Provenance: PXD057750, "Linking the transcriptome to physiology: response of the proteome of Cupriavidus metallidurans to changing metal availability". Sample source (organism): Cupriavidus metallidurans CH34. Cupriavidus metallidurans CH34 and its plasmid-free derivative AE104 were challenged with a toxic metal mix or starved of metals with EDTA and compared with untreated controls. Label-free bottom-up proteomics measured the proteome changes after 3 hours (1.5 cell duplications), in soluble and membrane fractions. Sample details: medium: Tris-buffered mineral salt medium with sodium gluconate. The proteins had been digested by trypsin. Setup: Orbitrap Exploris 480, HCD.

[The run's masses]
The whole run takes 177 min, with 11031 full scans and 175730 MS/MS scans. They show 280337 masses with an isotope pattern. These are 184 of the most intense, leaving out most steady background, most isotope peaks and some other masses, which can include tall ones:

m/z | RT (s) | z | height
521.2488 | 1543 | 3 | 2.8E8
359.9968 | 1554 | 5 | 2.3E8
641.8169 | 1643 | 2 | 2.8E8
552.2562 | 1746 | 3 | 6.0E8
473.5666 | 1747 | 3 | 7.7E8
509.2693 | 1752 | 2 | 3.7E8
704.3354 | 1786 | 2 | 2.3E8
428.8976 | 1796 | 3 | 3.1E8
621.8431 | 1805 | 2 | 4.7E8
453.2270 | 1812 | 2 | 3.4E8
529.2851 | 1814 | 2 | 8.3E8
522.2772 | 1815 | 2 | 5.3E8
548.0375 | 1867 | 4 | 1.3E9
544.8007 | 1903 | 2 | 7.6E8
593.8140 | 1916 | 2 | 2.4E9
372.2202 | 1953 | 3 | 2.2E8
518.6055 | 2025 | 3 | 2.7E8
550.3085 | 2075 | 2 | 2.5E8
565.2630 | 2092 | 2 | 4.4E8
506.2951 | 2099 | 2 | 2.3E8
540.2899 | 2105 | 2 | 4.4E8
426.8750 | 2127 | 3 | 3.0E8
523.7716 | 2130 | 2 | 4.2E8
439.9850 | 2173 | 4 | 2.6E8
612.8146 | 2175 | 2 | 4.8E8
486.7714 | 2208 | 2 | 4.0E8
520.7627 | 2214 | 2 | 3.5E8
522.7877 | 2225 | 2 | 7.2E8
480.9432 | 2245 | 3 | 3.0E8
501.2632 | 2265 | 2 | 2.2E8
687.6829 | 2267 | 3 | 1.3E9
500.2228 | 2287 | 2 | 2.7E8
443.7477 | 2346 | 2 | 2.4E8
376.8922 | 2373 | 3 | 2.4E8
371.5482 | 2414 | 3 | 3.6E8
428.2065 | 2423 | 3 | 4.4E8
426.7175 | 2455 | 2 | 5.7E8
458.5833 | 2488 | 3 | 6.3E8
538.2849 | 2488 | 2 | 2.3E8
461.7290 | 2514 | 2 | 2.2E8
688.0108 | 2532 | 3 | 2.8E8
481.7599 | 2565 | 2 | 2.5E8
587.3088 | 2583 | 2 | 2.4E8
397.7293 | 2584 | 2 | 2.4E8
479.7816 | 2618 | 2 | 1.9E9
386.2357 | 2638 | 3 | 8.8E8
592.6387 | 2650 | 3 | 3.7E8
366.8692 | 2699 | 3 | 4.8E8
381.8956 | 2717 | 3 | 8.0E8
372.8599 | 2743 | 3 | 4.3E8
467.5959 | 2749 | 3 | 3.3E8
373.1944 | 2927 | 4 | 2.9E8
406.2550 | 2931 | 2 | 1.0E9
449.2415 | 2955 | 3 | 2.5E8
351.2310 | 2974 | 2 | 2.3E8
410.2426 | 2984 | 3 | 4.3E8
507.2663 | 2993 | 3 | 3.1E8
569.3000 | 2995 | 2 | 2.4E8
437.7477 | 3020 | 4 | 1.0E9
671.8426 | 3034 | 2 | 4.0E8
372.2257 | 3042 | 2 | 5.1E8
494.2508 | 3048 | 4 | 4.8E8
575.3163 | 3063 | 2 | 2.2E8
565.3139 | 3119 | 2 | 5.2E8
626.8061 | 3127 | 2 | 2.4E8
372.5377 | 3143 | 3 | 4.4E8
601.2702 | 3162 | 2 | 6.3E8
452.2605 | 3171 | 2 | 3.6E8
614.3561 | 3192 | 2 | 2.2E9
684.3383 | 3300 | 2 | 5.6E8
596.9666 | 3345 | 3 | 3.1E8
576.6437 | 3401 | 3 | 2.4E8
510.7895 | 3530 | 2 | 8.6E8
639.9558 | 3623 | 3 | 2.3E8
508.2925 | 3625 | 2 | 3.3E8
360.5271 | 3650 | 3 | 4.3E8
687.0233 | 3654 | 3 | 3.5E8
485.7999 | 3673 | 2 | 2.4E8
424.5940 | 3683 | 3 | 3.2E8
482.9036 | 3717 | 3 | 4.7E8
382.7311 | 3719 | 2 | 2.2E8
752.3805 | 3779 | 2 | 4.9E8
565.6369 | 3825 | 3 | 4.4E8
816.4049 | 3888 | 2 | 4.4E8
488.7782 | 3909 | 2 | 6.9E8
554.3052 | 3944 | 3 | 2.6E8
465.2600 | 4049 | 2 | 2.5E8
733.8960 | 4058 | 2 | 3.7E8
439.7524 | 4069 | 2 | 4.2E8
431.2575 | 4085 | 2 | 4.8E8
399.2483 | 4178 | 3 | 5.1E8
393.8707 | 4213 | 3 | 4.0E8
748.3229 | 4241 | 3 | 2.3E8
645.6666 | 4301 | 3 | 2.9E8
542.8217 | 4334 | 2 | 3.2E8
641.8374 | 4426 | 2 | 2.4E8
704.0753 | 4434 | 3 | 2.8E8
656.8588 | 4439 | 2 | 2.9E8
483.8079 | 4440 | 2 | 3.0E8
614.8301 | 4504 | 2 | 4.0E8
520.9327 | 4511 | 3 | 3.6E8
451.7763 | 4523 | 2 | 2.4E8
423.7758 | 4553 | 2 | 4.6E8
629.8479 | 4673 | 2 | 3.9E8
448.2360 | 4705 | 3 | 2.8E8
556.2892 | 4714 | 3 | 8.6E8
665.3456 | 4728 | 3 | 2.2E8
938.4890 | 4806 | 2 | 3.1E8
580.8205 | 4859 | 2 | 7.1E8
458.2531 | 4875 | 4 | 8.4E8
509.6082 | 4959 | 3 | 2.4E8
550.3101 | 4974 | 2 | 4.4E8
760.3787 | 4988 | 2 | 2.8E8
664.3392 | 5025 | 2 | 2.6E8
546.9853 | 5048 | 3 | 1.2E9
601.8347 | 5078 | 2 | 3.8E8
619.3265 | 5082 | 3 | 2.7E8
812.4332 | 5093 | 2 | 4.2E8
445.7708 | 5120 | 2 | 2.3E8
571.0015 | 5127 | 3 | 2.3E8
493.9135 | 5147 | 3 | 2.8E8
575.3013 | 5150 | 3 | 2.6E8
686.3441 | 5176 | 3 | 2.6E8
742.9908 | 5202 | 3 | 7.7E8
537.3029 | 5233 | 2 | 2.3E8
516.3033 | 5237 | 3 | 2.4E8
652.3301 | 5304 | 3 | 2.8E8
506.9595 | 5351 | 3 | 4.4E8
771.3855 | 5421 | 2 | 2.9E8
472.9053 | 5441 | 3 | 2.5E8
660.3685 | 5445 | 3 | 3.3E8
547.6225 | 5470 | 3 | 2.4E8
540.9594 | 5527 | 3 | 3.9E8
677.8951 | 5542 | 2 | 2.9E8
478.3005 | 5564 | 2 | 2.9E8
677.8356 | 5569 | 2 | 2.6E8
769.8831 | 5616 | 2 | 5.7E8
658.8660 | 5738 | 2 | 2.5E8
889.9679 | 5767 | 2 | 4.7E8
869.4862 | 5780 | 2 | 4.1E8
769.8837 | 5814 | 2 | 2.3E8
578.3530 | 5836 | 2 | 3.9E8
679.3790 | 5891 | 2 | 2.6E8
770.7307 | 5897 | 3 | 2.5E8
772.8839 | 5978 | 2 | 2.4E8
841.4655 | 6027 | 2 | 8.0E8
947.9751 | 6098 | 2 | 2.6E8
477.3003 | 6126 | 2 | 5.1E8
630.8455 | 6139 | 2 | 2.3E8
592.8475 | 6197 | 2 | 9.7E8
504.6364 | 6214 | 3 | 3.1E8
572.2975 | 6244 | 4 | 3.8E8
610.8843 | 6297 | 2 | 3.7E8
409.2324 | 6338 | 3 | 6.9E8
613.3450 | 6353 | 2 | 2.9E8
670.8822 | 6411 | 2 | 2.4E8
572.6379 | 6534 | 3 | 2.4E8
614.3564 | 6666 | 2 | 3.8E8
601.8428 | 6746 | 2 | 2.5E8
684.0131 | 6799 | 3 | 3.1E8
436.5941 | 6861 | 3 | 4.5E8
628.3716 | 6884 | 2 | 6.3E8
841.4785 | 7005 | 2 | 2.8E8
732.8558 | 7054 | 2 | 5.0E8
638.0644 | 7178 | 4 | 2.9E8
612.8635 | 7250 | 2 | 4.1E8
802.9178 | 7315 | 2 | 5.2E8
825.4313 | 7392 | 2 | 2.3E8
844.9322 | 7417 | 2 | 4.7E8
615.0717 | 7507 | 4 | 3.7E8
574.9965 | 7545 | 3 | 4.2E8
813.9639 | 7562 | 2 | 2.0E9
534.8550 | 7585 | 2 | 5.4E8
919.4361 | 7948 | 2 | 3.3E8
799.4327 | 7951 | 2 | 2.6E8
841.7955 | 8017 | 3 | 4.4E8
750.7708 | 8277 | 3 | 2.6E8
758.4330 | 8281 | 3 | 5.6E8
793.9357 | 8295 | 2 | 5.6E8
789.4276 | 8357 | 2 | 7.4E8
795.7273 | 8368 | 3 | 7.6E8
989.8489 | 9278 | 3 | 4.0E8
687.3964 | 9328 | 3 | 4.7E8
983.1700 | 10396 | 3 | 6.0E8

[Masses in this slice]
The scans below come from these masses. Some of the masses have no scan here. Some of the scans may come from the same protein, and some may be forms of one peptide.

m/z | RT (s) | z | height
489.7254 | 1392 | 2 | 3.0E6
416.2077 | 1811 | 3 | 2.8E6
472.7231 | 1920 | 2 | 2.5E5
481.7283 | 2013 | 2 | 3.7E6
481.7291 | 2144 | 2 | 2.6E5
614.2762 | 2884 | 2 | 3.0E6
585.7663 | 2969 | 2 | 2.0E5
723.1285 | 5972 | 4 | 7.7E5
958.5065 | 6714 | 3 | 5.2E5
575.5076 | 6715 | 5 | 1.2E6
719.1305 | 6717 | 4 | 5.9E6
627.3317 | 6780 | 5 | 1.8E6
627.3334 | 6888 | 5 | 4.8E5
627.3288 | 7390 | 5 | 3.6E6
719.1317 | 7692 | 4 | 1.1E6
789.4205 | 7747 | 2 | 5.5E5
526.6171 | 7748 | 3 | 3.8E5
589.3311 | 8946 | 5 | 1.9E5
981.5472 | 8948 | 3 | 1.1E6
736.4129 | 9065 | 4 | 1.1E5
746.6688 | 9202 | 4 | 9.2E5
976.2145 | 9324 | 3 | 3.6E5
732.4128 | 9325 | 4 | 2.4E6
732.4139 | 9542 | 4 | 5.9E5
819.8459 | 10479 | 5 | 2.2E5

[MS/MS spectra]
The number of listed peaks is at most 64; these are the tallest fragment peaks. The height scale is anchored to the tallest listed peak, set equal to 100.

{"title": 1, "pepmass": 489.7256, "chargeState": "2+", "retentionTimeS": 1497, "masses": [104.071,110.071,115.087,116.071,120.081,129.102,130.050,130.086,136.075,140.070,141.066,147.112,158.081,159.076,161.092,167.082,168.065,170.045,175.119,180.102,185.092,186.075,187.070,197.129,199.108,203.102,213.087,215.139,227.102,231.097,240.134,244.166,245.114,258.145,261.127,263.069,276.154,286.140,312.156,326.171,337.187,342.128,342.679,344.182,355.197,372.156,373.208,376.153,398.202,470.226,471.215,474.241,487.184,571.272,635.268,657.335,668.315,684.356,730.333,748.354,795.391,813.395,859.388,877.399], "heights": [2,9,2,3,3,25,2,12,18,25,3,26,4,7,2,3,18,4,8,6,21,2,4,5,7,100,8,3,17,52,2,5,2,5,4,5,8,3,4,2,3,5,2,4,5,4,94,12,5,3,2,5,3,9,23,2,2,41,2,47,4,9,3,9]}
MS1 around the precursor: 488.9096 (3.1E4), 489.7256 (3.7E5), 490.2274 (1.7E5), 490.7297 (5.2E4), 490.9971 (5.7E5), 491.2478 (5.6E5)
Potential peptides:
1. TELM(+15.99)DPEK: near certain, 99%
Source protein: Fused malic enzyme oxidoreductase phosphotransacetylase (maeB1, Q1LIV8)
Ions assigned: 147.112: y1+, 276.154: y2+, 373.208: y3+, 635.268: y5+, 748.354: y6+, 877.399: y7+, 231.097: b2+, 344.182: b3+, 129.102: y1-H2O+, 130.086: y1-NH3+, 258.145: y2-H2O+, 355.197: y3-H2O+, 470.226: y4-H2O+, 571.272: y5-CH4SO+, 684.356: y6-CH4SO+, 813.395: y7-CH4SO+, 859.388: y7-H2O+, 213.087: b2-H2O+, 326.171: b3-H2O+, 203.102: a2+, 199.108: int. PE-CO, 227.102: int. PE, 261.127: int. LM(+15.99), 263.069: int. M(+15.99)D, 342.128: int. DPE, 376.153: int. LM(+15.99)D

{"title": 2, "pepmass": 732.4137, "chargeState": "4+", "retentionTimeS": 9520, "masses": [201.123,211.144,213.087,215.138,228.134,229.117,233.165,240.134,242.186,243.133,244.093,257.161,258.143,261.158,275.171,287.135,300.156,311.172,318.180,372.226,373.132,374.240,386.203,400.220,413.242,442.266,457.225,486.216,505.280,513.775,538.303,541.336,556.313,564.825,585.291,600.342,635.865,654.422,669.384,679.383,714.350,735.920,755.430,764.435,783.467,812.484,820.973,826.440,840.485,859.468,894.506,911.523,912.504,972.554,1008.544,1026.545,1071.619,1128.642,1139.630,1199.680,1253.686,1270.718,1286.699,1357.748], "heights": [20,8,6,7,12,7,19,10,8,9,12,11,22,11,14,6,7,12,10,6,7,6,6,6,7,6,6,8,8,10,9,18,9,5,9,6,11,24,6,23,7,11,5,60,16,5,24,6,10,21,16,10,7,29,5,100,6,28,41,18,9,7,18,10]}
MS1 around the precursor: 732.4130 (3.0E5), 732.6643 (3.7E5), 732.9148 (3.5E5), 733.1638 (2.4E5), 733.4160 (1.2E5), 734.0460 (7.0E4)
Potential peptides:
1. KLAEVIEGADIFLGLSAAGVLKPEMVQK: near certain, 99%
Source protein: Fused malic enzyme oxidoreductase phosphotransacetylase (maeB1, Q1LIV8)
Ions assigned: 275.171: y2+, 374.240: y3+, 505.280: y4+, 859.468: y7+, 972.554: y8+, 1071.619: y9+, 1128.642: y10+, 564.825: y10++, 1199.680: y11+, 600.342: y11++, 1270.718: y12+, 635.865: y12++, 1357.748: y13+, 679.383: y13++, 735.920: y14++, 764.435: y15++, 820.973: y16++, 894.506: y17++, 242.186: b2+, 442.266: b4+, 541.336: b5+, 654.422: b6+, 783.467: b7+, 840.485: b8+, 911.523: b9+, 1026.545: b10+, 513.775: b10++, 1139.630: b11+, 1286.699: b12+, 257.161: y2-H2O+, 258.143: y2-NH3+, 714.350: y6-NH3+, 556.313: y10-NH3++, 1253.686: y12-NH3+, 755.430: y15-H2O++, 812.484: a8+, 201.123: int. LS, 215.138: int. IE-CO, 228.134: int. VQ, 229.117: int. EV, 233.165: int. IF-CO, 243.133: int. IE, 244.093: int. GAD, 261.158: int. IF, 287.135: int. SAAG, 300.156: int. AEV, 318.180: int. FLG, 373.132: int. EGAD, 413.242: int. LAEV

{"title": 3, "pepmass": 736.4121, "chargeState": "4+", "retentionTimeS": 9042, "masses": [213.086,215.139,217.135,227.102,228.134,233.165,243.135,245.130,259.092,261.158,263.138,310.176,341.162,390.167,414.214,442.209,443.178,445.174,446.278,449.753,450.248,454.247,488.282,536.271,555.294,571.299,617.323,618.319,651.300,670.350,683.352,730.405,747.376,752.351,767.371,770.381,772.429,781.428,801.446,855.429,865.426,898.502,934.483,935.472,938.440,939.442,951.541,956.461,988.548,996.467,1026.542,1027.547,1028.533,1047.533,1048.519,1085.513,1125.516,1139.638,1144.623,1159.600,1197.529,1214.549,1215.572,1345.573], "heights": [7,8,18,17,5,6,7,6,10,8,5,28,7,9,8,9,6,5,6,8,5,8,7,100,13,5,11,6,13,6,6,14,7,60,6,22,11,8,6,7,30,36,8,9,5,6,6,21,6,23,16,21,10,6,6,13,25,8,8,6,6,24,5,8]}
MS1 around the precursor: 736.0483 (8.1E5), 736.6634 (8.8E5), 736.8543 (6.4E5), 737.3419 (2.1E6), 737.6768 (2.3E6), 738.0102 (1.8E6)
Compared with scan 2, this peptide measures about 15.99 Da heavier. The peaks in common include scan 2's b10+ and b11+. Moved by the same mass, divided by the ion's charge: that scan's y8+ to 988.548, y10+ to 1144.623, y15++ to 772.429.
Potential peptides:
1. KLAEVIEGADIFLGLSAAGVLKPEM(+15.99)VQK: very likely, 90%
Source protein: Fused malic enzyme oxidoreductase phosphotransacetylase (maeB1, Q1LIV8)
Ions assigned: 747.376: y6+, 988.548: y8+, 1144.623: y10+, 772.429: y15++, 801.446: y23+++, 1026.542: b10+, 1139.638: b11+
Probably mixed in: TPGWISQWEEMITDPEYK, 3+, precursor 737.34. Ions: 310.176: y2+, 442.209: b4+, 536.271: y4+, 555.294: b5+, 651.300: y5+, 770.381: b7+, 865.426: y7+, 956.461: b8+, 996.467: y8+, 1125.516: y9+, 1214.549: b10+

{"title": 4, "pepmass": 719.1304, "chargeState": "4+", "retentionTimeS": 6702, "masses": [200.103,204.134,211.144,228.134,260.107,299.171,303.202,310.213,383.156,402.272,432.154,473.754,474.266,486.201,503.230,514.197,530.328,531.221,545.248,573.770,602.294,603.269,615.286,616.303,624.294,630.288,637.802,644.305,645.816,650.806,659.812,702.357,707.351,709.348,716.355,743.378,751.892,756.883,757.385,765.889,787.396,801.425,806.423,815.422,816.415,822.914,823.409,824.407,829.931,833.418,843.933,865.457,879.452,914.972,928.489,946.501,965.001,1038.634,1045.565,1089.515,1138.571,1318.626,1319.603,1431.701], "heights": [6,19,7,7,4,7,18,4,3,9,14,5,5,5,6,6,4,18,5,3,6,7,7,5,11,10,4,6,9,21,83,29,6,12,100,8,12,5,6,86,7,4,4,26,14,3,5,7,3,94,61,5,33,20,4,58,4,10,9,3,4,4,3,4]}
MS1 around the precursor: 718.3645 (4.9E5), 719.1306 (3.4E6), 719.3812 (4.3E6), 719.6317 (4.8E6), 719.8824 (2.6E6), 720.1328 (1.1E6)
Potential peptides:
1. IPVFHDDQHGTAIVVGAAVIN(+0.98)GMQVVGK: very likely, 95%
Source protein: Fused malic enzyme oxidoreductase phosphotransacetylase (maeB1, Q1LIV8)
Ions assigned: 204.134: y2+, 303.202: y3+, 402.272: y4+, 530.328: y5+, 833.418: y8+, 946.501: y9+, 473.754: y9++, 1045.565: y10+, 211.144: b2+, 310.213: b3+, 1089.515: b9+, 573.770: b10++, 624.294: b11++, 1318.626: b12+, 659.812: b12++, 1431.701: b13+, 716.355: b13++, 765.889: b14++, 815.422: b15++, 843.933: b16++, 879.452: b17++, 914.972: b18++, 615.286: b11-H2O++, 650.806: b12-H2O++, 707.351: b13-H2O++, 756.883: b14-H2O++, 200.103: int. GAA, 228.134: int. QV, 260.107: int. MQ, 299.171: int. VGAA, 432.154: int. N(+0.98)GMQ, 757.385: b14-H2O++ 13C

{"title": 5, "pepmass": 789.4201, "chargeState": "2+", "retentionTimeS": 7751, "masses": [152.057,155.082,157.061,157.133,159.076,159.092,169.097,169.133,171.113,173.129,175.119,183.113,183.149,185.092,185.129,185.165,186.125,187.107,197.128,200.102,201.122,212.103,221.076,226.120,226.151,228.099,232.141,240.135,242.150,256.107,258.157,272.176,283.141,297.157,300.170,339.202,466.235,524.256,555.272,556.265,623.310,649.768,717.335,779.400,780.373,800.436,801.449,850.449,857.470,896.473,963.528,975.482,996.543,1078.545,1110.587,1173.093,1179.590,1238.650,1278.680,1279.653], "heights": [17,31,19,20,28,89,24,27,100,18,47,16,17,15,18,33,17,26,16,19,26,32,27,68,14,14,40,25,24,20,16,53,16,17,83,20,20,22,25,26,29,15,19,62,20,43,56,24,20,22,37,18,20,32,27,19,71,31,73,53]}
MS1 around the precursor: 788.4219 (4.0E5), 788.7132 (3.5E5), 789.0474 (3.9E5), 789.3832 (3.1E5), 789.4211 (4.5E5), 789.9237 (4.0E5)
Potential peptides:
1. IWVTDLAGVVYEGR: near certain, 99%
Source protein: Fused malic enzyme oxidoreductase phosphotransacetylase (maeB1, Q1LIV8)
Ions assigned: 175.119: y1+, 232.141: y2+, 524.256: y4+, 623.310: y5+, 779.400: y7+, 850.449: y8+, 963.528: y9+, 1078.545: y10+, 1179.590: y11+, 1278.680: y12+, 300.170: b2+, 272.176: a2+, 242.150: int. LAG, 159.092: imm W

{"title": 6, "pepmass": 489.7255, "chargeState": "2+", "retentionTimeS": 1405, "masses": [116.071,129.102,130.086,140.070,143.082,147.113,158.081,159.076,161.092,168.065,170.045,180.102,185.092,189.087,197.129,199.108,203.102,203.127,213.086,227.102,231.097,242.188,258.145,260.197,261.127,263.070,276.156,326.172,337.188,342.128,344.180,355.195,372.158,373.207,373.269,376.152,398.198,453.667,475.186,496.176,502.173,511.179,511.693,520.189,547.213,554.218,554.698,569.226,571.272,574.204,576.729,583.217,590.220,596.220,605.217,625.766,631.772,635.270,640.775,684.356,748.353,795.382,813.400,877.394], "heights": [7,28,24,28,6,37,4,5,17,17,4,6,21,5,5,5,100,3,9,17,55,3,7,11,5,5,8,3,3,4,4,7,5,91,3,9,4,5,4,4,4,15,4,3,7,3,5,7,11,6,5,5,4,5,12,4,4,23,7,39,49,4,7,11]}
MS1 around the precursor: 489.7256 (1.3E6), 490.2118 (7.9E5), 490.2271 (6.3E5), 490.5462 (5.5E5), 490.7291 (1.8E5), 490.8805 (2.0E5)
Same precursor as scan 1, but 2 min earlier. Shared peaks include scan 1's b2+, b3+, y1+, y2+, y3+, y5+, y6+ and y7+.
Potential peptides:
1. TELM(+15.99)DPEK: near certain, 99%
Source protein: Fused malic enzyme oxidoreductase phosphotransacetylase (maeB1, Q1LIV8)
Ions assigned: 147.113: y1+, 276.156: y2+, 373.207: y3+, 635.270: y5+, 748.353: y6+, 877.394: y7+, 231.097: b2+, 344.180: b3+, 129.102: y1-H2O+, 130.086: y1-NH3+, 258.145: y2-H2O+, 355.195: y3-H2O+, 571.272: y5-CH4SO+, 684.356: y6-CH4SO+, 813.400: y7-CH4SO+, 213.086: b2-H2O+, 326.172: b3-H2O+, 203.102: a2+, 199.108: int. PE-CO, 227.102: int. PE, 261.127: int. LM(+15.99), 263.070: int. M(+15.99)D, 342.128: int. DPE, 376.152: int. LM(+15.99)D

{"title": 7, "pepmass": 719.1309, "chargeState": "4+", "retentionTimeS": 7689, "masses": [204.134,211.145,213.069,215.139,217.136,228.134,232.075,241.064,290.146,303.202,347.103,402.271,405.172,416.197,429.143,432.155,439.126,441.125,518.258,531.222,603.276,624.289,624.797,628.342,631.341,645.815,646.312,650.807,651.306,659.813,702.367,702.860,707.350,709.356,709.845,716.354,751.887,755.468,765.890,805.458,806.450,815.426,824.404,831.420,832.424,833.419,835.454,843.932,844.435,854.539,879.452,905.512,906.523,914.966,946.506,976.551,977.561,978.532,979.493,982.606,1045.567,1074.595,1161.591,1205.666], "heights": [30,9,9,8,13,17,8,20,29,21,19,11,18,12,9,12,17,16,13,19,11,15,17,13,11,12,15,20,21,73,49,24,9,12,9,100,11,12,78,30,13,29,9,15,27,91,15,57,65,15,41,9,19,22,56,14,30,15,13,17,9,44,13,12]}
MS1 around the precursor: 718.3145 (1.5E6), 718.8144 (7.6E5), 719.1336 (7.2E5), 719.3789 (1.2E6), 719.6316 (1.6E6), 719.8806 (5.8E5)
Same precursor as scan 4, but 16 min later. The peaks in common include that scan's b17++, b18++, y2+, y3+, y4+, y8+, y9+ and y10+.
Potential peptides:
1. IPVFHDDQHGTAIVVGAAVIN(+0.98)GMQVVGK: very likely, 85%
2. IPVFHDDQHGTAIVVGAAVINGMQ(+0.98)VVGK: long shot, 5%
These differ only in where the modification sits.
Source protein: Fused malic enzyme oxidoreductase phosphotransacetylase (maeB1, Q1LIV8)
Ions assigned under the best match: 204.134: y2+, 303.202: y3+, 402.271: y4+, 833.419: y8+, 946.506: y9+, 1045.567: y10+, 211.145: b2+, 709.356: b6+, 824.404: b7+, 624.289: b11++, 659.813: b12++, 716.354: b13++, 765.890: b14++, 815.426: b15++, 843.932: b16++, 879.452: b17++, 914.966: b18++, 805.458: y17-NH3++, 650.807: b12-H2O++, 651.306: b12-NH3++, 707.350: b13-H2O++, 228.134: int. QV, 416.197: int. GMQV, 432.155: int. N(+0.98)GMQ, 844.435: b16++ 13C

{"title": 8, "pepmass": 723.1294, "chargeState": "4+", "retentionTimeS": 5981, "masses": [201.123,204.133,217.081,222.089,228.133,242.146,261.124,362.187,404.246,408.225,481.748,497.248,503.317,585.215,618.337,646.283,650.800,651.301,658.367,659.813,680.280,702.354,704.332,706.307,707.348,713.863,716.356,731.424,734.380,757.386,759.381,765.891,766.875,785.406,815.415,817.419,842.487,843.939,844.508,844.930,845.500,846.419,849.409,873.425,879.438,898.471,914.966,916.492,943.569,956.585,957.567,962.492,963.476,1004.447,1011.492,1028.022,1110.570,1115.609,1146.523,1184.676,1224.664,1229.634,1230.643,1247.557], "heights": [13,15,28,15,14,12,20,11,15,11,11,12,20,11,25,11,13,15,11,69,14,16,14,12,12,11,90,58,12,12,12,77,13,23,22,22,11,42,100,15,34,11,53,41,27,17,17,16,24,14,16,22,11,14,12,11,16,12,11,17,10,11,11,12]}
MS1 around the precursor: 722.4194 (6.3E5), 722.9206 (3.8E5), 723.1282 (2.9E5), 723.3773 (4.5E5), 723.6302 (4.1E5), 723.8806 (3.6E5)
Against scan 7, the neutral mass is about 15.99 Da heavier. Shared peaks include that scan's b12++, b13++, b14++, b15++, b16++, b17++, b18++ and y2+. Moved by the same mass: that scan's y8+ to 849.409, y9+ to 962.492.
Potential peptides:
1. IPVFHDDQHGTAIVVGAAVIN(+0.98)GM(+15.99)QVVGK: very likely, 85%
Source protein: Fused malic enzyme oxidoreductase phosphotransacetylase (maeB1, Q1LIV8)
Ions assigned: 204.133: y2+, 734.380: y7+, 849.409: y8+, 962.492: y9+, 481.748: y9++, 1146.523: b10+, 1247.557: b11+, 659.813: b12++, 716.356: b13++, 765.891: b14++, 815.415: b15++, 843.939: b16++, 879.438: b17++, 914.966: b18++, 785.406: y8-CH4SO+, 650.800: b12-H2O++, 651.301: b12-NH3++, 707.348: b13-H2O++, 757.386: b14-NH3++, 228.133: int. VGA, 242.146: int. AAV

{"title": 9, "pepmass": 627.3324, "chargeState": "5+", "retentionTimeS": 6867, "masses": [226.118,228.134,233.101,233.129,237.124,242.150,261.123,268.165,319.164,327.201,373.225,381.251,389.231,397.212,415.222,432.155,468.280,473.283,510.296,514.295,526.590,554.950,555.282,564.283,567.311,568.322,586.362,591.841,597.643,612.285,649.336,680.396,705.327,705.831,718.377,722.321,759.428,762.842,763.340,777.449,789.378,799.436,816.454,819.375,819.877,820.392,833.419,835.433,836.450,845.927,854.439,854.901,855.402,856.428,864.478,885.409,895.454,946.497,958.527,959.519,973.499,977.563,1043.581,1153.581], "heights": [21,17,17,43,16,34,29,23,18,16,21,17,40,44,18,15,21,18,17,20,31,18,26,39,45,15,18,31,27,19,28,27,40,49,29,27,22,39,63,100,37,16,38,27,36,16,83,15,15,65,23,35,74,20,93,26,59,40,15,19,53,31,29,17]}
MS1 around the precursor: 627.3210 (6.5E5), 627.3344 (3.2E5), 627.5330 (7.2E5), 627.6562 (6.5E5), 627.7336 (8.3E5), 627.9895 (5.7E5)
Against scan 7, this peptide measures about 259.13 Da heavier. Recurring here: that scan's y8+ and y9+. Moved by the same mass, divided by the ion's charge: scan 7's b12++ to 789.378 (b14++ here), b13++ to 845.927 (b15++ here), b14++ to 895.454 (b16++ here), b16++ to 973.499 (b18++ here).
Potential peptides:
1. MKIPVFHDDQHGTAIVVGAAVIN(+0.98)GMQVVGK: very likely, 85%
Source protein: Fused malic enzyme oxidoreductase phosphotransacetylase (maeB1, Q1LIV8)
Ions assigned: 833.419: y8+, 946.497: y9+, 864.478: y18++, 373.225: b3+, 789.378: b14++, 526.590: b14+++, 845.927: b15++, 564.283: b15+++, 895.454: b16++, 973.499: b18++, 649.336: b18+++, 836.450: b7-NH3+, 228.134: int. VGA, 242.150: int. AAV, 327.201: int. QVV, 432.155: int. N(+0.98)GMQ

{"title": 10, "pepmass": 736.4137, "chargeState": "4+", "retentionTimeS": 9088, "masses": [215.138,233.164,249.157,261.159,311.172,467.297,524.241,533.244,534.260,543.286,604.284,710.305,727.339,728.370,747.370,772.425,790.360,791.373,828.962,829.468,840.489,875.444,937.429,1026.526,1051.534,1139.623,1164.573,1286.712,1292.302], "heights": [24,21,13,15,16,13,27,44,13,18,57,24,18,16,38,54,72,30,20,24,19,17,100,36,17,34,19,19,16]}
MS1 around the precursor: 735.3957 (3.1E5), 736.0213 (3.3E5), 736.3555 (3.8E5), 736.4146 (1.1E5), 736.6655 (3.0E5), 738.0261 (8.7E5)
Same precursor as scan 3. The peaks in common include scan 3's b10+, b11+, y6+ and y15++.
Potential peptides:
1. KLAEVIEGADIFLGLSAAGVLKPEM(+15.99)VQK: very likely, 90%
Source protein: Fused malic enzyme oxidoreductase phosphotransacetylase (maeB1, Q1LIV8)
Ions assigned: 747.370: y6+, 772.425: y15++, 840.489: b8+, 1026.526: b10+, 1139.623: b11+, 1286.712: b12+, 828.962: b16++, 829.468: b16++ 13C

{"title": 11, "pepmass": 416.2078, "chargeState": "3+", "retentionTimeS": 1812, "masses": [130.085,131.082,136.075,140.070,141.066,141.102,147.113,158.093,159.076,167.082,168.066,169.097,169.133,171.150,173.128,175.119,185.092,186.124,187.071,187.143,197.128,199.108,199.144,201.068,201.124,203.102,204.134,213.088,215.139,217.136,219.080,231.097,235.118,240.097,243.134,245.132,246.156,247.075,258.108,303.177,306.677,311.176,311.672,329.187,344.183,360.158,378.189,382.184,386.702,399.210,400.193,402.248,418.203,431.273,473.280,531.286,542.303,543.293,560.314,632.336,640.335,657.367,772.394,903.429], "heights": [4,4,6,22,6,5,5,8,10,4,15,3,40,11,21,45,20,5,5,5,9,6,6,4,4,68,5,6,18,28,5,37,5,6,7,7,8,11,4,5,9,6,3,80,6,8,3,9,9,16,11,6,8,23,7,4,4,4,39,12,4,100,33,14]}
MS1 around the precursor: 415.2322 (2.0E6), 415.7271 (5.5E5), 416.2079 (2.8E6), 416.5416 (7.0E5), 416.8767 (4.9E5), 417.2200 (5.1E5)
Against scan 1, this peptide measures about 268.16 Da heavier. Shared peaks include that scan's b2+ and b3+. Moved by the same mass: that scan's y5+ to 903.429 (y7+ here).
Potential peptides:
1. TELMDPEK(+57.02)AR: likely, 75%
Source protein: Fused malic enzyme oxidoreductase phosphotransacetylase (maeB1, Q1LIV8), if the peptide is right
Ions assigned: 175.119: y1+, 246.156: y2+, 431.273: y3+, 560.314: y4+, 657.367: y5+, 329.187: y5++, 772.394: y6+, 386.702: y6++, 903.429: y7+, 231.097: b2+, 344.183: b3+, 158.093: y1-NH3+, 542.303: y4-H2O+, 543.293: y4-NH3+, 640.335: y5-NH3+, 378.189: y6-NH3++, 213.088: b2-H2O+, 203.102: a2+, 215.139: int. EL-CO, 217.136: int. LM-CO, 219.080: int. MD-CO, 243.134: int. EL, 245.132: int. LM, 247.075: int. MD, 360.158: int. LMD

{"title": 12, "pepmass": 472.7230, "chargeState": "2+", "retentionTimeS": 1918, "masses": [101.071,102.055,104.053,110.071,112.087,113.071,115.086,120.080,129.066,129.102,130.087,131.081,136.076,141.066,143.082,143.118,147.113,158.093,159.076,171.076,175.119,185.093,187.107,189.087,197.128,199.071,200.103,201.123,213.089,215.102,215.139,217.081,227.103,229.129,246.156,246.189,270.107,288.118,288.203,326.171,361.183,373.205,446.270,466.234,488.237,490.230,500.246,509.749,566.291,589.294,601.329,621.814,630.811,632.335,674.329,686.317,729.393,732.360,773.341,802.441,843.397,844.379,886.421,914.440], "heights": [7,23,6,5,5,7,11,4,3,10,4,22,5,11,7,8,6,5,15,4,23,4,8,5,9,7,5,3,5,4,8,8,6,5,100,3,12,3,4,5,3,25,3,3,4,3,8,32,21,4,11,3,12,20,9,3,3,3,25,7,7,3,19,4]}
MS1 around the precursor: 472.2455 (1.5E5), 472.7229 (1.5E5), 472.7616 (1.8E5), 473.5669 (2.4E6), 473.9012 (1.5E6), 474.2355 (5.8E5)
Potential peptides:
1. TE(-18.01)LMDPEK: long shot, 20%
2. T(-18.01)ELMDPEK: long shot, 20%
These differ only in where the modification sits.
Source protein: Fused malic enzyme oxidoreductase phosphotransacetylase (maeB1, Q1LIV8), if the peptide is right
Ions assigned under the best match: 147.113: y1+, 373.205: y3+, 488.237: y4+, 732.360: y6+, 843.397: y7+, 213.089: b2+, 326.171: b3+, 129.102: y1-H2O+, 130.087: y1-NH3+, 185.093: a2+, 102.055: imm E, 104.053: imm M

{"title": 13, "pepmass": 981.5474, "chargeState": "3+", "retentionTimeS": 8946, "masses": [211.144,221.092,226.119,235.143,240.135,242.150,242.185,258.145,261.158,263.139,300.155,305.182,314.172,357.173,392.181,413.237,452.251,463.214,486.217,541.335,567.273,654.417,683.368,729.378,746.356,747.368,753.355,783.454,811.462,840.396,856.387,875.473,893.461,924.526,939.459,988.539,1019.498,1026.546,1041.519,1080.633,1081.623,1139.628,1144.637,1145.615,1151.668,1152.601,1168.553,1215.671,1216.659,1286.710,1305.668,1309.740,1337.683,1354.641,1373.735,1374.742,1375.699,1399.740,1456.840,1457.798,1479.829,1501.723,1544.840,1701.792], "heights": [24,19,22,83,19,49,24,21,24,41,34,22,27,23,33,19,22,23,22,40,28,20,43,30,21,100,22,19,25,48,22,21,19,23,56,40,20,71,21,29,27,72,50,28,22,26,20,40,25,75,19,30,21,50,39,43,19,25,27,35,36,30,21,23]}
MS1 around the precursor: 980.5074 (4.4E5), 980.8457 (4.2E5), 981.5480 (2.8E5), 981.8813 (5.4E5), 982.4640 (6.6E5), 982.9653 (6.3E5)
The same neutral mass as scan 3, at another charge, but 2 min earlier. Shared peaks include scan 3's b10+, b11+, y6+, y8+ and y10+.
Potential peptides:
1. KLAEVIEGADIFLGLSAAGVLKPEM(+15.99)VQK: very likely, 90%
Source protein: Fused malic enzyme oxidoreductase phosphotransacetylase (maeB1, Q1LIV8)
Ions assigned: 747.368: y6+, 875.473: y7+, 988.539: y8+, 1144.637: y10+, 1215.671: y11+, 1373.735: y13+, 242.185: b2+, 541.335: b5+, 654.417: b6+, 783.454: b7+, 1026.546: b10+, 1139.628: b11+, 1286.710: b12+, 258.145: y2-NH3+, 683.368: y6-CH4SO+, 811.462: y7-CH4SO+, 1080.633: y10-CH4SO+, 1151.668: y11-CH4SO+, 1309.740: y13-CH4SO+, 300.155: int. AEV, 314.172: int. LAE, 413.237: int. LAEV, 1374.742: y13+ 13C

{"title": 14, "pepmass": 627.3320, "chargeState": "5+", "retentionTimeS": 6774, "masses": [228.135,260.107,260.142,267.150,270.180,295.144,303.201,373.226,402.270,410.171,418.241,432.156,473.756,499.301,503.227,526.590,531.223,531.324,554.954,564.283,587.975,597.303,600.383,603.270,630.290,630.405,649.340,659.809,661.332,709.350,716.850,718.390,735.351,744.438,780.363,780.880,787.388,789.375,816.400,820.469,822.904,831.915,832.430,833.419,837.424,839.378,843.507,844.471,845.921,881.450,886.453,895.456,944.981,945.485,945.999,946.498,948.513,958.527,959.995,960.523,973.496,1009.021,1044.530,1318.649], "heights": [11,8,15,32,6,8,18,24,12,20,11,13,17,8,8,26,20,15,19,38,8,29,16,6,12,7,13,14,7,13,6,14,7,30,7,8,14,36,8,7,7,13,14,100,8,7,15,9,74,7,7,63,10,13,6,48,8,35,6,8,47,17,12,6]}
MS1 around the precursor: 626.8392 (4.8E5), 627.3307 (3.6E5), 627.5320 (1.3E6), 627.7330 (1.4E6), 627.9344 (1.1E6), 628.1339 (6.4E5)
The same precursor as scan 9, but 2 min earlier. Shared peaks include that scan's b14+++, b15++, b15+++, b16++, b18++, b18+++, y8+ and y9+.
Potential peptides:
1. MKIPVFHDDQHGTAIVVGAAVIN(+0.98)GMQVVGK: very likely, 90%
Source protein: Fused malic enzyme oxidoreductase phosphotransacetylase (maeB1, Q1LIV8)
Ions assigned: 303.201: y3+, 402.270: y4+, 718.390: y7+, 833.419: y8+, 946.498: y9+, 473.756: y9++, 260.142: b2+, 373.226: b3+, 789.375: b14++, 526.590: b14+++, 845.921: b15++, 564.283: b15+++, 895.456: b16++, 597.303: b16+++, 944.981: b17++, 973.496: b18++, 649.340: b18+++, 1009.021: b19++, 1044.530: b20++, 816.400: y8-NH3+, 418.241: b7-H2O++, 780.363: b14-H2O++, 780.880: b14-NH3++, 886.453: b16-H2O++, 228.135: int. QV, 260.107: int. MQ, 432.156: int. N(+0.98)GMQ, 945.485: b17++ 13C

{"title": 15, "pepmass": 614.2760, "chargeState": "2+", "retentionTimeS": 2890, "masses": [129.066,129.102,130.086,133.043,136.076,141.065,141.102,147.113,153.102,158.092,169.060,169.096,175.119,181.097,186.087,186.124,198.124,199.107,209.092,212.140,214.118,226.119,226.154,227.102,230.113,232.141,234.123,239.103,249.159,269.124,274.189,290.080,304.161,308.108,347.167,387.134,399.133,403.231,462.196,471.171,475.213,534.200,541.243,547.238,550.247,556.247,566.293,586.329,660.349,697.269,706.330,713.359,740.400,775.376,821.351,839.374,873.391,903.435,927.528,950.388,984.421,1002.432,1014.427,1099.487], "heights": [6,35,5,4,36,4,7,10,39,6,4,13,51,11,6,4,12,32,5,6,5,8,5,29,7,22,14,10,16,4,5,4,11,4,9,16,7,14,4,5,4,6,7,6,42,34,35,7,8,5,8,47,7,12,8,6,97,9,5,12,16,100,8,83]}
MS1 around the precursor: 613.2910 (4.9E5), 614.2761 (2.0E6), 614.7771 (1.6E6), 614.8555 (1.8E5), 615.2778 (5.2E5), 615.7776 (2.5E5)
Potential peptides:
1. (+57.02)-APEC(+57.02)FYVER: very likely, 85%
Source protein: Fused malic enzyme oxidoreductase phosphotransacetylase (maeB1, Q1LIV8)
Ions assigned: 175.119: y1+, 304.161: y2+, 403.231: y3+, 566.293: y4+, 713.359: y5+, 873.391: y6+, 1002.432: y7+, 1099.487: y8+, 550.247: y8++, 129.066: b1+, 226.119: b2+, 158.092: y1-NH3+, 984.421: y7-H2O+, 541.243: y8-H2O++, 198.124: a2+, 199.107: int. PE-CO, 209.092: int. PE-H2O, 227.102: int. PE, 290.080: int. EC(+57.02), 308.108: int. C(+57.02)F, 387.134: int. PEC(+57.02), 471.171: int. C(+57.02)FY, 534.200: int. PEC(+57.02)F, 697.269: int. PEC(+57.02)FY, 133.043: imm C(cam), 136.076: imm Y

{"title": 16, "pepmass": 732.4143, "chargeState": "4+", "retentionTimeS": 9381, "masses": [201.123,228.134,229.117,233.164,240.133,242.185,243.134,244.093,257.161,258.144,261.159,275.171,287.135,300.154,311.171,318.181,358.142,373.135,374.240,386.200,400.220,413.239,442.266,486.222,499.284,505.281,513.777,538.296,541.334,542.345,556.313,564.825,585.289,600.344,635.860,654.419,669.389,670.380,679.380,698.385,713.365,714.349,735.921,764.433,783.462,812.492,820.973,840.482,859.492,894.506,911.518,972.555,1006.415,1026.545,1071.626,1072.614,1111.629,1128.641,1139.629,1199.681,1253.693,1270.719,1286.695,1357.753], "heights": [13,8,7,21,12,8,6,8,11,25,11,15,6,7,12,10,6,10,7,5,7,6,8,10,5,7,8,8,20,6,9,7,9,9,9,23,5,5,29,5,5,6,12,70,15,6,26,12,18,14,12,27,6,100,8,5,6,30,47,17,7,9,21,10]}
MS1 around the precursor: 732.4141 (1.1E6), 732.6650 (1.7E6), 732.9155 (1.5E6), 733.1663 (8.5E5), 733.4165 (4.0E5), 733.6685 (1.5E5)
The same precursor as scan 2, but 2 min earlier. The peaks in common include that scan's y12+, y12++, y13+, y13++, y14++, y15++, y16++ and y17++.
Potential peptides:
1. KLAEVIEGADIFLGLSAAGVLKPEMVQK: near certain, 99%
Source protein: Fused malic enzyme oxidoreductase phosphotransacetylase (maeB1, Q1LIV8)
Ions assigned: 275.171: y2+, 374.240: y3+, 505.281: y4+, 972.555: y8+, 1071.626: y9+, 1128.641: y10+, 564.825: y10++, 1199.681: y11+, 600.344: y11++, 1270.719: y12+, 635.860: y12++, 1357.753: y13+, 679.380: y13++, 735.921: y14++, 764.433: y15++, 820.973: y16++, 894.506: y17++, 242.185: b2+, 442.266: b4+, 541.334: b5+, 654.419: b6+, 783.462: b7+, 840.482: b8+, 911.518: b9+, 1026.545: b10+, 513.777: b10++, 1139.629: b11+, 1286.695: b12+, 257.161: y2-H2O+, 258.144: y2-NH3+, 713.365: y6-H2O+, 714.349: y6-NH3+, 556.313: y10-NH3++, 1253.693: y12-NH3+, 670.380: y13-H2O++, 812.492: a8+, 1111.629: a11+, 201.123: int. LS, 228.134: int. VQ, 229.117: int. EV, 233.164: int. IF-CO, 243.134: int. IE, 244.093: int. GAD, 261.159: int. IF, 287.135: int. SAAG, 300.154: int. AEV, 318.181: int. FLG, 358.142: int. PEM, 373.135: int. EGAD, 413.239: int. LAEV

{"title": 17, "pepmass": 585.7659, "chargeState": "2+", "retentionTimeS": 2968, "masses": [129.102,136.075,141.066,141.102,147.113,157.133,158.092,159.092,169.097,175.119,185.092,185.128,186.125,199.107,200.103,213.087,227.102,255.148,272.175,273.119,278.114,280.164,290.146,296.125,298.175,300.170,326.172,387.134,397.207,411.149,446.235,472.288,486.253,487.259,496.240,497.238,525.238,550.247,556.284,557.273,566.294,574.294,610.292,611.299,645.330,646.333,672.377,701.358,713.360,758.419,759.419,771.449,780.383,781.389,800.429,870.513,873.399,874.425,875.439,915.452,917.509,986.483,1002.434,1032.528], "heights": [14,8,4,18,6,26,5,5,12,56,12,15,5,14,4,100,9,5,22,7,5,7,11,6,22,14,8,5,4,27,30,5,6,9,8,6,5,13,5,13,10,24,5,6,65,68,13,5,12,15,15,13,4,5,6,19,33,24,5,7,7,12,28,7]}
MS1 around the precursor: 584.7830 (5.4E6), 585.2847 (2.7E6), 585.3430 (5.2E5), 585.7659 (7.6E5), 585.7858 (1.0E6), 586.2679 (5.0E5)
Against scan 15, this peptide measures about 57.02 Da lighter. Recurring here: scan 15's y1+, y4+, y5+, y6+, y7+ and y8++. Moved by the same mass: scan 15's b2+ to 169.097.
Potential peptides:
1. APEC(+57.02)FYVER: near certain, 99%
Source protein: Fused malic enzyme oxidoreductase phosphotransacetylase (maeB1, Q1LIV8)
Ions assigned: 175.119: y1+, 566.294: y4+, 713.360: y5+, 873.399: y6+, 1002.434: y7+, 550.247: y8++, 169.097: b2+, 158.092: y1-NH3+, 141.102: a2+, 387.134: int. PEC(+57.02), 136.075: imm Y

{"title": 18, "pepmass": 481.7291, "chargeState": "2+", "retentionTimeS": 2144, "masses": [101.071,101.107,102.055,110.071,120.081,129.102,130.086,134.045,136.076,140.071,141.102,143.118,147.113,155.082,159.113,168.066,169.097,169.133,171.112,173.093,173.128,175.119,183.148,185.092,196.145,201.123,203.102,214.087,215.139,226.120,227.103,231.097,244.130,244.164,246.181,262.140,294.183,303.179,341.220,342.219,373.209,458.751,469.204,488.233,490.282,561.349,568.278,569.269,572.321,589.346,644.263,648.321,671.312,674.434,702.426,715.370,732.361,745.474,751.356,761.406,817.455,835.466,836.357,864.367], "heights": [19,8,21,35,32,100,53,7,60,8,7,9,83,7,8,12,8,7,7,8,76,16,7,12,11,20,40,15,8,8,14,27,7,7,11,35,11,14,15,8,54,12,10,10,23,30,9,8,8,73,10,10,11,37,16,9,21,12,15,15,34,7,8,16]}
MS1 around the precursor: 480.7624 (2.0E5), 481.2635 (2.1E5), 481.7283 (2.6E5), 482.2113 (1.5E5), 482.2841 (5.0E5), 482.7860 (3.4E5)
Against scan 6, this peptide measures about 15.99 Da lighter. Shared peaks include scan 6's b2+, y1+ and y3+. Moved by the same mass: scan 6's y6+ to 732.361.
Potential peptides:
1. TELMDPEK: near certain, 99%
Source protein: Fused malic enzyme oxidoreductase phosphotransacetylase (maeB1, Q1LIV8)
Ions assigned: 147.113: y1+, 373.209: y3+, 488.233: y4+, 732.361: y6+, 231.097: b2+, 129.102: y1-H2O+, 130.086: y1-NH3+, 203.102: a2+, 101.107: imm K, 102.055: imm E

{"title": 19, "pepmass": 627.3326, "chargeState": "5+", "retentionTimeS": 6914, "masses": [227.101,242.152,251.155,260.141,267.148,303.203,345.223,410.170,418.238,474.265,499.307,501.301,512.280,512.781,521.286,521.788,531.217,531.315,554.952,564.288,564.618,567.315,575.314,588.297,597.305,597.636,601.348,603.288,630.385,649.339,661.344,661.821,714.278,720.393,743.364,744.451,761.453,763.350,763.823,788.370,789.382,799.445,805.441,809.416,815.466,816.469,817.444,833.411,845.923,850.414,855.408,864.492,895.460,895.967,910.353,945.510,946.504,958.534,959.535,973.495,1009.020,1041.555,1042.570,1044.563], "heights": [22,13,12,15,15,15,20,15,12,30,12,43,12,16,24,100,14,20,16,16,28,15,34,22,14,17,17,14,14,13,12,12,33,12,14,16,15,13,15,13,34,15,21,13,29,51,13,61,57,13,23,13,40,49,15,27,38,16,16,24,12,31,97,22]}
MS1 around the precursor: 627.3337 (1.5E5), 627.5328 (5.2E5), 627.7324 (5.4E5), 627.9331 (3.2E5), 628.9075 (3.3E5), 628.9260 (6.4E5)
Same precursor as scan 9. Recurring here: that scan's b15++, b15+++, b16++, b18++, b18+++, y8+, y9+ and y18++.
Potential peptides:
1. MKIPVFHDDQHGTAIVVGAAVIN(+0.98)GMQVVGK: toss-up, 55%
2. MKIPVFHDDQHGTAIVVGAAVINGMQ(+0.98)VVGK: long shot, 35%
These differ only in where the modification sits.
Source protein: Fused malic enzyme oxidoreductase phosphotransacetylase (maeB1, Q1LIV8)
Ions assigned under the best match: 303.203: y3+, 833.411: y8+, 946.504: y9+, 864.492: y18++, 260.141: b2+, 789.382: b14++, 845.923: b15++, 564.288: b15+++, 895.460: b16++, 597.305: b16+++, 973.495: b18++, 649.339: b18+++, 1009.020: b19++, 418.238: b7-H2O++, 242.152: int. AAV, 564.618: b15+++ 13C, 597.636: b16+++ 13C, 895.967: b16++ 13C

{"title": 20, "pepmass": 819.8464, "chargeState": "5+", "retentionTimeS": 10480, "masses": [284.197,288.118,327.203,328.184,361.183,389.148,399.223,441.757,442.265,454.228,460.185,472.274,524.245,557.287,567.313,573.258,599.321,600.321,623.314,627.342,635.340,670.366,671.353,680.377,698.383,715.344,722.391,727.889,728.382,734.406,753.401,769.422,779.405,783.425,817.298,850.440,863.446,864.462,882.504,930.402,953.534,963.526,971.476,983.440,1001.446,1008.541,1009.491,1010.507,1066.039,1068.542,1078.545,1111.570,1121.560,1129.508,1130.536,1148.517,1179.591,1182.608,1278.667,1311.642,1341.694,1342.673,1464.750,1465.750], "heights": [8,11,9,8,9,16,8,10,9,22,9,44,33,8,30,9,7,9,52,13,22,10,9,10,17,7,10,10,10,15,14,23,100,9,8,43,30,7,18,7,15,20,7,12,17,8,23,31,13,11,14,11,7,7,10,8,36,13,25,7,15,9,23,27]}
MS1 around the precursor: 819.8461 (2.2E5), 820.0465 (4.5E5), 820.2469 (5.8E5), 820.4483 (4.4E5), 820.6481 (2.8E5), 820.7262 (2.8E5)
Compared with scan 5, this peptide measures about 2517.37 Da heavier. Recurring here: scan 5's y4+, y5+, y7+, y8+, y9+, y10+, y11+ and y12+.
Potential peptides:
1. LVASGAGAAALAC(+57.02)LDLLVDLGLPIENIWVTDLAGVVYEGR: very likely, 90%
Source protein: Fused malic enzyme oxidoreductase phosphotransacetylase (maeB1, Q1LIV8)
Ions assigned: 361.183: y3+, 524.245: y4+, 623.314: y5+, 779.405: y7+, 850.440: y8+, 963.526: y9+, 1078.545: y10+, 1179.591: y11+, 1278.667: y12+, 1464.750: y13+, 284.197: b3+, 627.342: b8+, 698.383: b9+, 769.422: b10+, 882.504: b11+, 953.534: b12+, 1341.694: b15+, 680.377: b9-H2O+, 327.203: int. AAAL, 328.184: int. LVD, 389.148: int. C(+57.02)LD, 399.223: int. DLGL, 454.228: int. PIEN, 460.185: int. AC(+57.02)LD, 567.313: int. PIENI, 1465.750: y13+ 13C
Probably mixed in: TEGVADDELAFEATFEVYPEVK, 3+, precursor 820.39. Ions: 288.118: b3+, 472.274: y4+, 635.340: y5+, 734.406: y6+, 863.446: y7+, 930.402: b9+, 1001.446: b10+, 1111.570: y9+, 1148.517: b11+, 1182.608: y10+, 1311.642: y11+

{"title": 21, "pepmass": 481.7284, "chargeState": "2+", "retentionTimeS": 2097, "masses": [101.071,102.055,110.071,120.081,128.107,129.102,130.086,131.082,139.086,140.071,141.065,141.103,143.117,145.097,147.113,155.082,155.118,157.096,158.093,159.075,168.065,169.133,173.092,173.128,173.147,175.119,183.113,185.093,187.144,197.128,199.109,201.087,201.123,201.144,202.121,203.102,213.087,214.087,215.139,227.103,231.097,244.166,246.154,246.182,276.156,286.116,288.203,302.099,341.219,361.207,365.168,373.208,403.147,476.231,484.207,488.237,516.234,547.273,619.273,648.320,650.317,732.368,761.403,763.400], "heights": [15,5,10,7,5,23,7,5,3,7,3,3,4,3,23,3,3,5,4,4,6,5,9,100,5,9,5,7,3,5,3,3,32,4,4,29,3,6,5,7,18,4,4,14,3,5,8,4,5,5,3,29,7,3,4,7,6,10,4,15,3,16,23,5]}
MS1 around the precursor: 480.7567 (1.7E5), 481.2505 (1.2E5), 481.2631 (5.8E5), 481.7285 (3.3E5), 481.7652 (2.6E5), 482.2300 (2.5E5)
Same precursor as scan 18. Shared peaks include that scan's b2+, y1+, y3+, y4+ and y6+.
Potential peptides:
1. TELMDPEK: near certain, 99%
Source protein: Fused malic enzyme oxidoreductase phosphotransacetylase (maeB1, Q1LIV8)
Ions assigned: 147.113: y1+, 276.156: y2+, 373.208: y3+, 488.237: y4+, 619.273: y5+, 732.368: y6+, 231.097: b2+, 129.102: y1-H2O+, 130.086: y1-NH3+, 213.087: b2-H2O+, 203.102: a2+, 102.055: imm E

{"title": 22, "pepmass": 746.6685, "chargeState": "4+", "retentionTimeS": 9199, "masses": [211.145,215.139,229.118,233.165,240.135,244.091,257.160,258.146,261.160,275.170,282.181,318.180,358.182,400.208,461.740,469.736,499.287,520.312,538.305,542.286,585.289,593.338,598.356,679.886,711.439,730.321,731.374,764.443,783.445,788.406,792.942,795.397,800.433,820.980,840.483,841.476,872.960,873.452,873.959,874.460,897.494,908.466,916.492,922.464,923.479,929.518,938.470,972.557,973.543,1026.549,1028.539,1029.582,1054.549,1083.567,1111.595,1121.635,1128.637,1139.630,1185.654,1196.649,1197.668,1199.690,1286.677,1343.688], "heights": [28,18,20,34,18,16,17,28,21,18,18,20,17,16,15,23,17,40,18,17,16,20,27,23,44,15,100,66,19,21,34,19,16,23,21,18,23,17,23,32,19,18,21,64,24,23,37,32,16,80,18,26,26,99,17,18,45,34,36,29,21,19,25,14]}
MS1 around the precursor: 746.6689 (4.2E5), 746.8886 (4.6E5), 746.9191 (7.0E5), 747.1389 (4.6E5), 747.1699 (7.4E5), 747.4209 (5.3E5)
Relative to scan 16, the neutral mass is about 57.02 Da heavier. The peaks in common include scan 16's y2+, y8+, y10+, y11+, y15++ and y16++. Shifted by that mass: that scan's b4+ to 499.287, b5+ to 598.356, b6+ to 711.439, b7+ to 840.483, b8+ to 897.494.
Potential peptides:
1. K(+57.02)LAEVIEGADIFLGLSAAGVLKPEMVQK: likely, 65%
2. (+57.02)-KLAEVIEGADIFLGLSAAGVLKPEMVQK: long shot, 10%
These differ only in where the modification sits.
Source protein: Fused malic enzyme oxidoreductase phosphotransacetylase (maeB1, Q1LIV8), if the peptide is right
Ions assigned under the best match: 275.170: y2+, 731.374: y6+, 972.557: y8+, 1128.637: y10+, 1199.690: y11+, 764.443: y15++, 820.980: y16++, 499.287: b4+, 598.356: b5+, 711.439: b6+, 840.483: b7+, 897.494: b8+, 1083.567: b10+, 542.286: b10++, 1196.649: b11+, 257.160: y2-H2O+, 258.146: y2-NH3+, 841.476: y7-H2O+, 282.181: b2-NH3+, 244.091: int. GAD, 318.180: int. FLG

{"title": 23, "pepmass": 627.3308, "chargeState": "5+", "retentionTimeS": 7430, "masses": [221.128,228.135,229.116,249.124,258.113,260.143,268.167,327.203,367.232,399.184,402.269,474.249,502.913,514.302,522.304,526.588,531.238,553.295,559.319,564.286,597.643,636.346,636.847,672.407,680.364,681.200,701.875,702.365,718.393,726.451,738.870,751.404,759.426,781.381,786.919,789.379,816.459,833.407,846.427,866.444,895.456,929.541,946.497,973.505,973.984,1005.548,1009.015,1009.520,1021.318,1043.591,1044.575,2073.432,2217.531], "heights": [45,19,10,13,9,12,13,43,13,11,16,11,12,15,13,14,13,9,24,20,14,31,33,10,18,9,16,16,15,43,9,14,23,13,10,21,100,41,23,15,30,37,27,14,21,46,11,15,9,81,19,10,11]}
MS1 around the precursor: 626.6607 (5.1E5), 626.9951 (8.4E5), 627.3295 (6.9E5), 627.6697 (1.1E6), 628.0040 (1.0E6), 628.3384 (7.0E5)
The same precursor as scan 14, but 11 min later. Recurring here: that scan's b15+++, b16++, b18++, b19++, y4+, y7+, y8+ and y9+.
Potential peptides:
1. MKIPVFHDDQHGTAIVVGAAVIN(+0.98)GMQVVGK: very likely, 90%
Source protein: Fused malic enzyme oxidoreductase phosphotransacetylase (maeB1, Q1LIV8)
Ions assigned: 402.269: y4+, 718.393: y7+, 833.407: y8+, 946.497: y9+, 260.143: b2+, 502.913: b13+++, 789.379: b14++, 526.588: b14+++, 564.286: b15+++, 895.456: b16++, 973.505: b18++, 1009.015: b19++, 228.135: int. VGA, 327.203: int. QVV, 1009.520: b19++ 13C

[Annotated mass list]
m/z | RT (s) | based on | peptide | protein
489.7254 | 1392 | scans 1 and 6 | TELM(+15.99)DPEK | maeB1
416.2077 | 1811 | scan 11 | TELMDPEK(+57.02)AR (uncertain) | maeB1, if the peptide is right
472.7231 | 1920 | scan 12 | TE(-18.01)LMDPEK (only a guess) | maeB1, if the peptide is right
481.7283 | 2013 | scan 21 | TELMDPEK | maeB1
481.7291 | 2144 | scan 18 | TELMDPEK | maeB1
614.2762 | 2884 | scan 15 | (+57.02)-APEC(+57.02)FYVER | maeB1
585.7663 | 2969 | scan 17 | APEC(+57.02)FYVER | maeB1
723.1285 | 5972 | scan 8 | IPVFHDDQHGTAIVVGAAVIN(+0.98)GM(+15.99)QVVGK | maeB1
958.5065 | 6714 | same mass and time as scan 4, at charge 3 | IPVFHDDQHGTAIVVGAAVIN(+0.98)GMQVVGK | maeB1
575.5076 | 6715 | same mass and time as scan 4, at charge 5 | IPVFHDDQHGTAIVVGAAVIN(+0.98)GMQVVGK | maeB1
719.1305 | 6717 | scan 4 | IPVFHDDQHGTAIVVGAAVIN(+0.98)GMQVVGK | maeB1
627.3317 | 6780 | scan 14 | MKIPVFHDDQHGTAIVVGAAVIN(+0.98)GMQVVGK | maeB1
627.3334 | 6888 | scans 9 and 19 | MKIPVFHDDQHGTAIVVGAAVIN(+0.98)GMQVVGK | maeB1
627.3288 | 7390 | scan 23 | MKIPVFHDDQHGTAIVVGAAVIN(+0.98)GMQVVGK | maeB1
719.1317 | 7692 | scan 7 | IPVFHDDQHGTAIVVGAAVIN(+0.98)GMQVVGK (site uncertain) | maeB1
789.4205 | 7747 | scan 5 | IWVTDLAGVVYEGR | maeB1
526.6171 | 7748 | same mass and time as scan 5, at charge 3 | IWVTDLAGVVYEGR | maeB1
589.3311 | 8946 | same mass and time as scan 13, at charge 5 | KLAEVIEGADIFLGLSAAGVLKPEM(+15.99)VQK | maeB1
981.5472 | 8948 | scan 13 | KLAEVIEGADIFLGLSAAGVLKPEM(+15.99)VQK | maeB1
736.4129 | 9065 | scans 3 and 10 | KLAEVIEGADIFLGLSAAGVLKPEM(+15.99)VQK | maeB1
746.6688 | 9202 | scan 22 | K(+57.02)LAEVIEGADIFLGLSAAGVLKPEMVQK (uncertain) | maeB1, if the peptide is right
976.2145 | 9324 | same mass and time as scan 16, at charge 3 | KLAEVIEGADIFLGLSAAGVLKPEMVQK | maeB1
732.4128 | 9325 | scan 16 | KLAEVIEGADIFLGLSAAGVLKPEMVQK | maeB1
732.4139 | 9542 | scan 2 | KLAEVIEGADIFLGLSAAGVLKPEMVQK | maeB1
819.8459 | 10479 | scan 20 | LVASGAGAAALAC(+57.02)LDLLVDLGLPIENIWVTDLAGVVYEGR | maeB1

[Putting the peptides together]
- Scans 1, 2, 3, 4, 5, 6, 7, 8, 9, 10, 13, 14, 15, 16, 17, 18, 19, 20, 21 and 23: 7 peptides of Fused malic enzyme oxidoreductase phosphotransacetylase (maeB1, Q1LIV8). These scans cover residues 243-251, 257-286, 293-340 and 351-378 of its 861 residues. Scans 11, 12 and 22 may belong here too.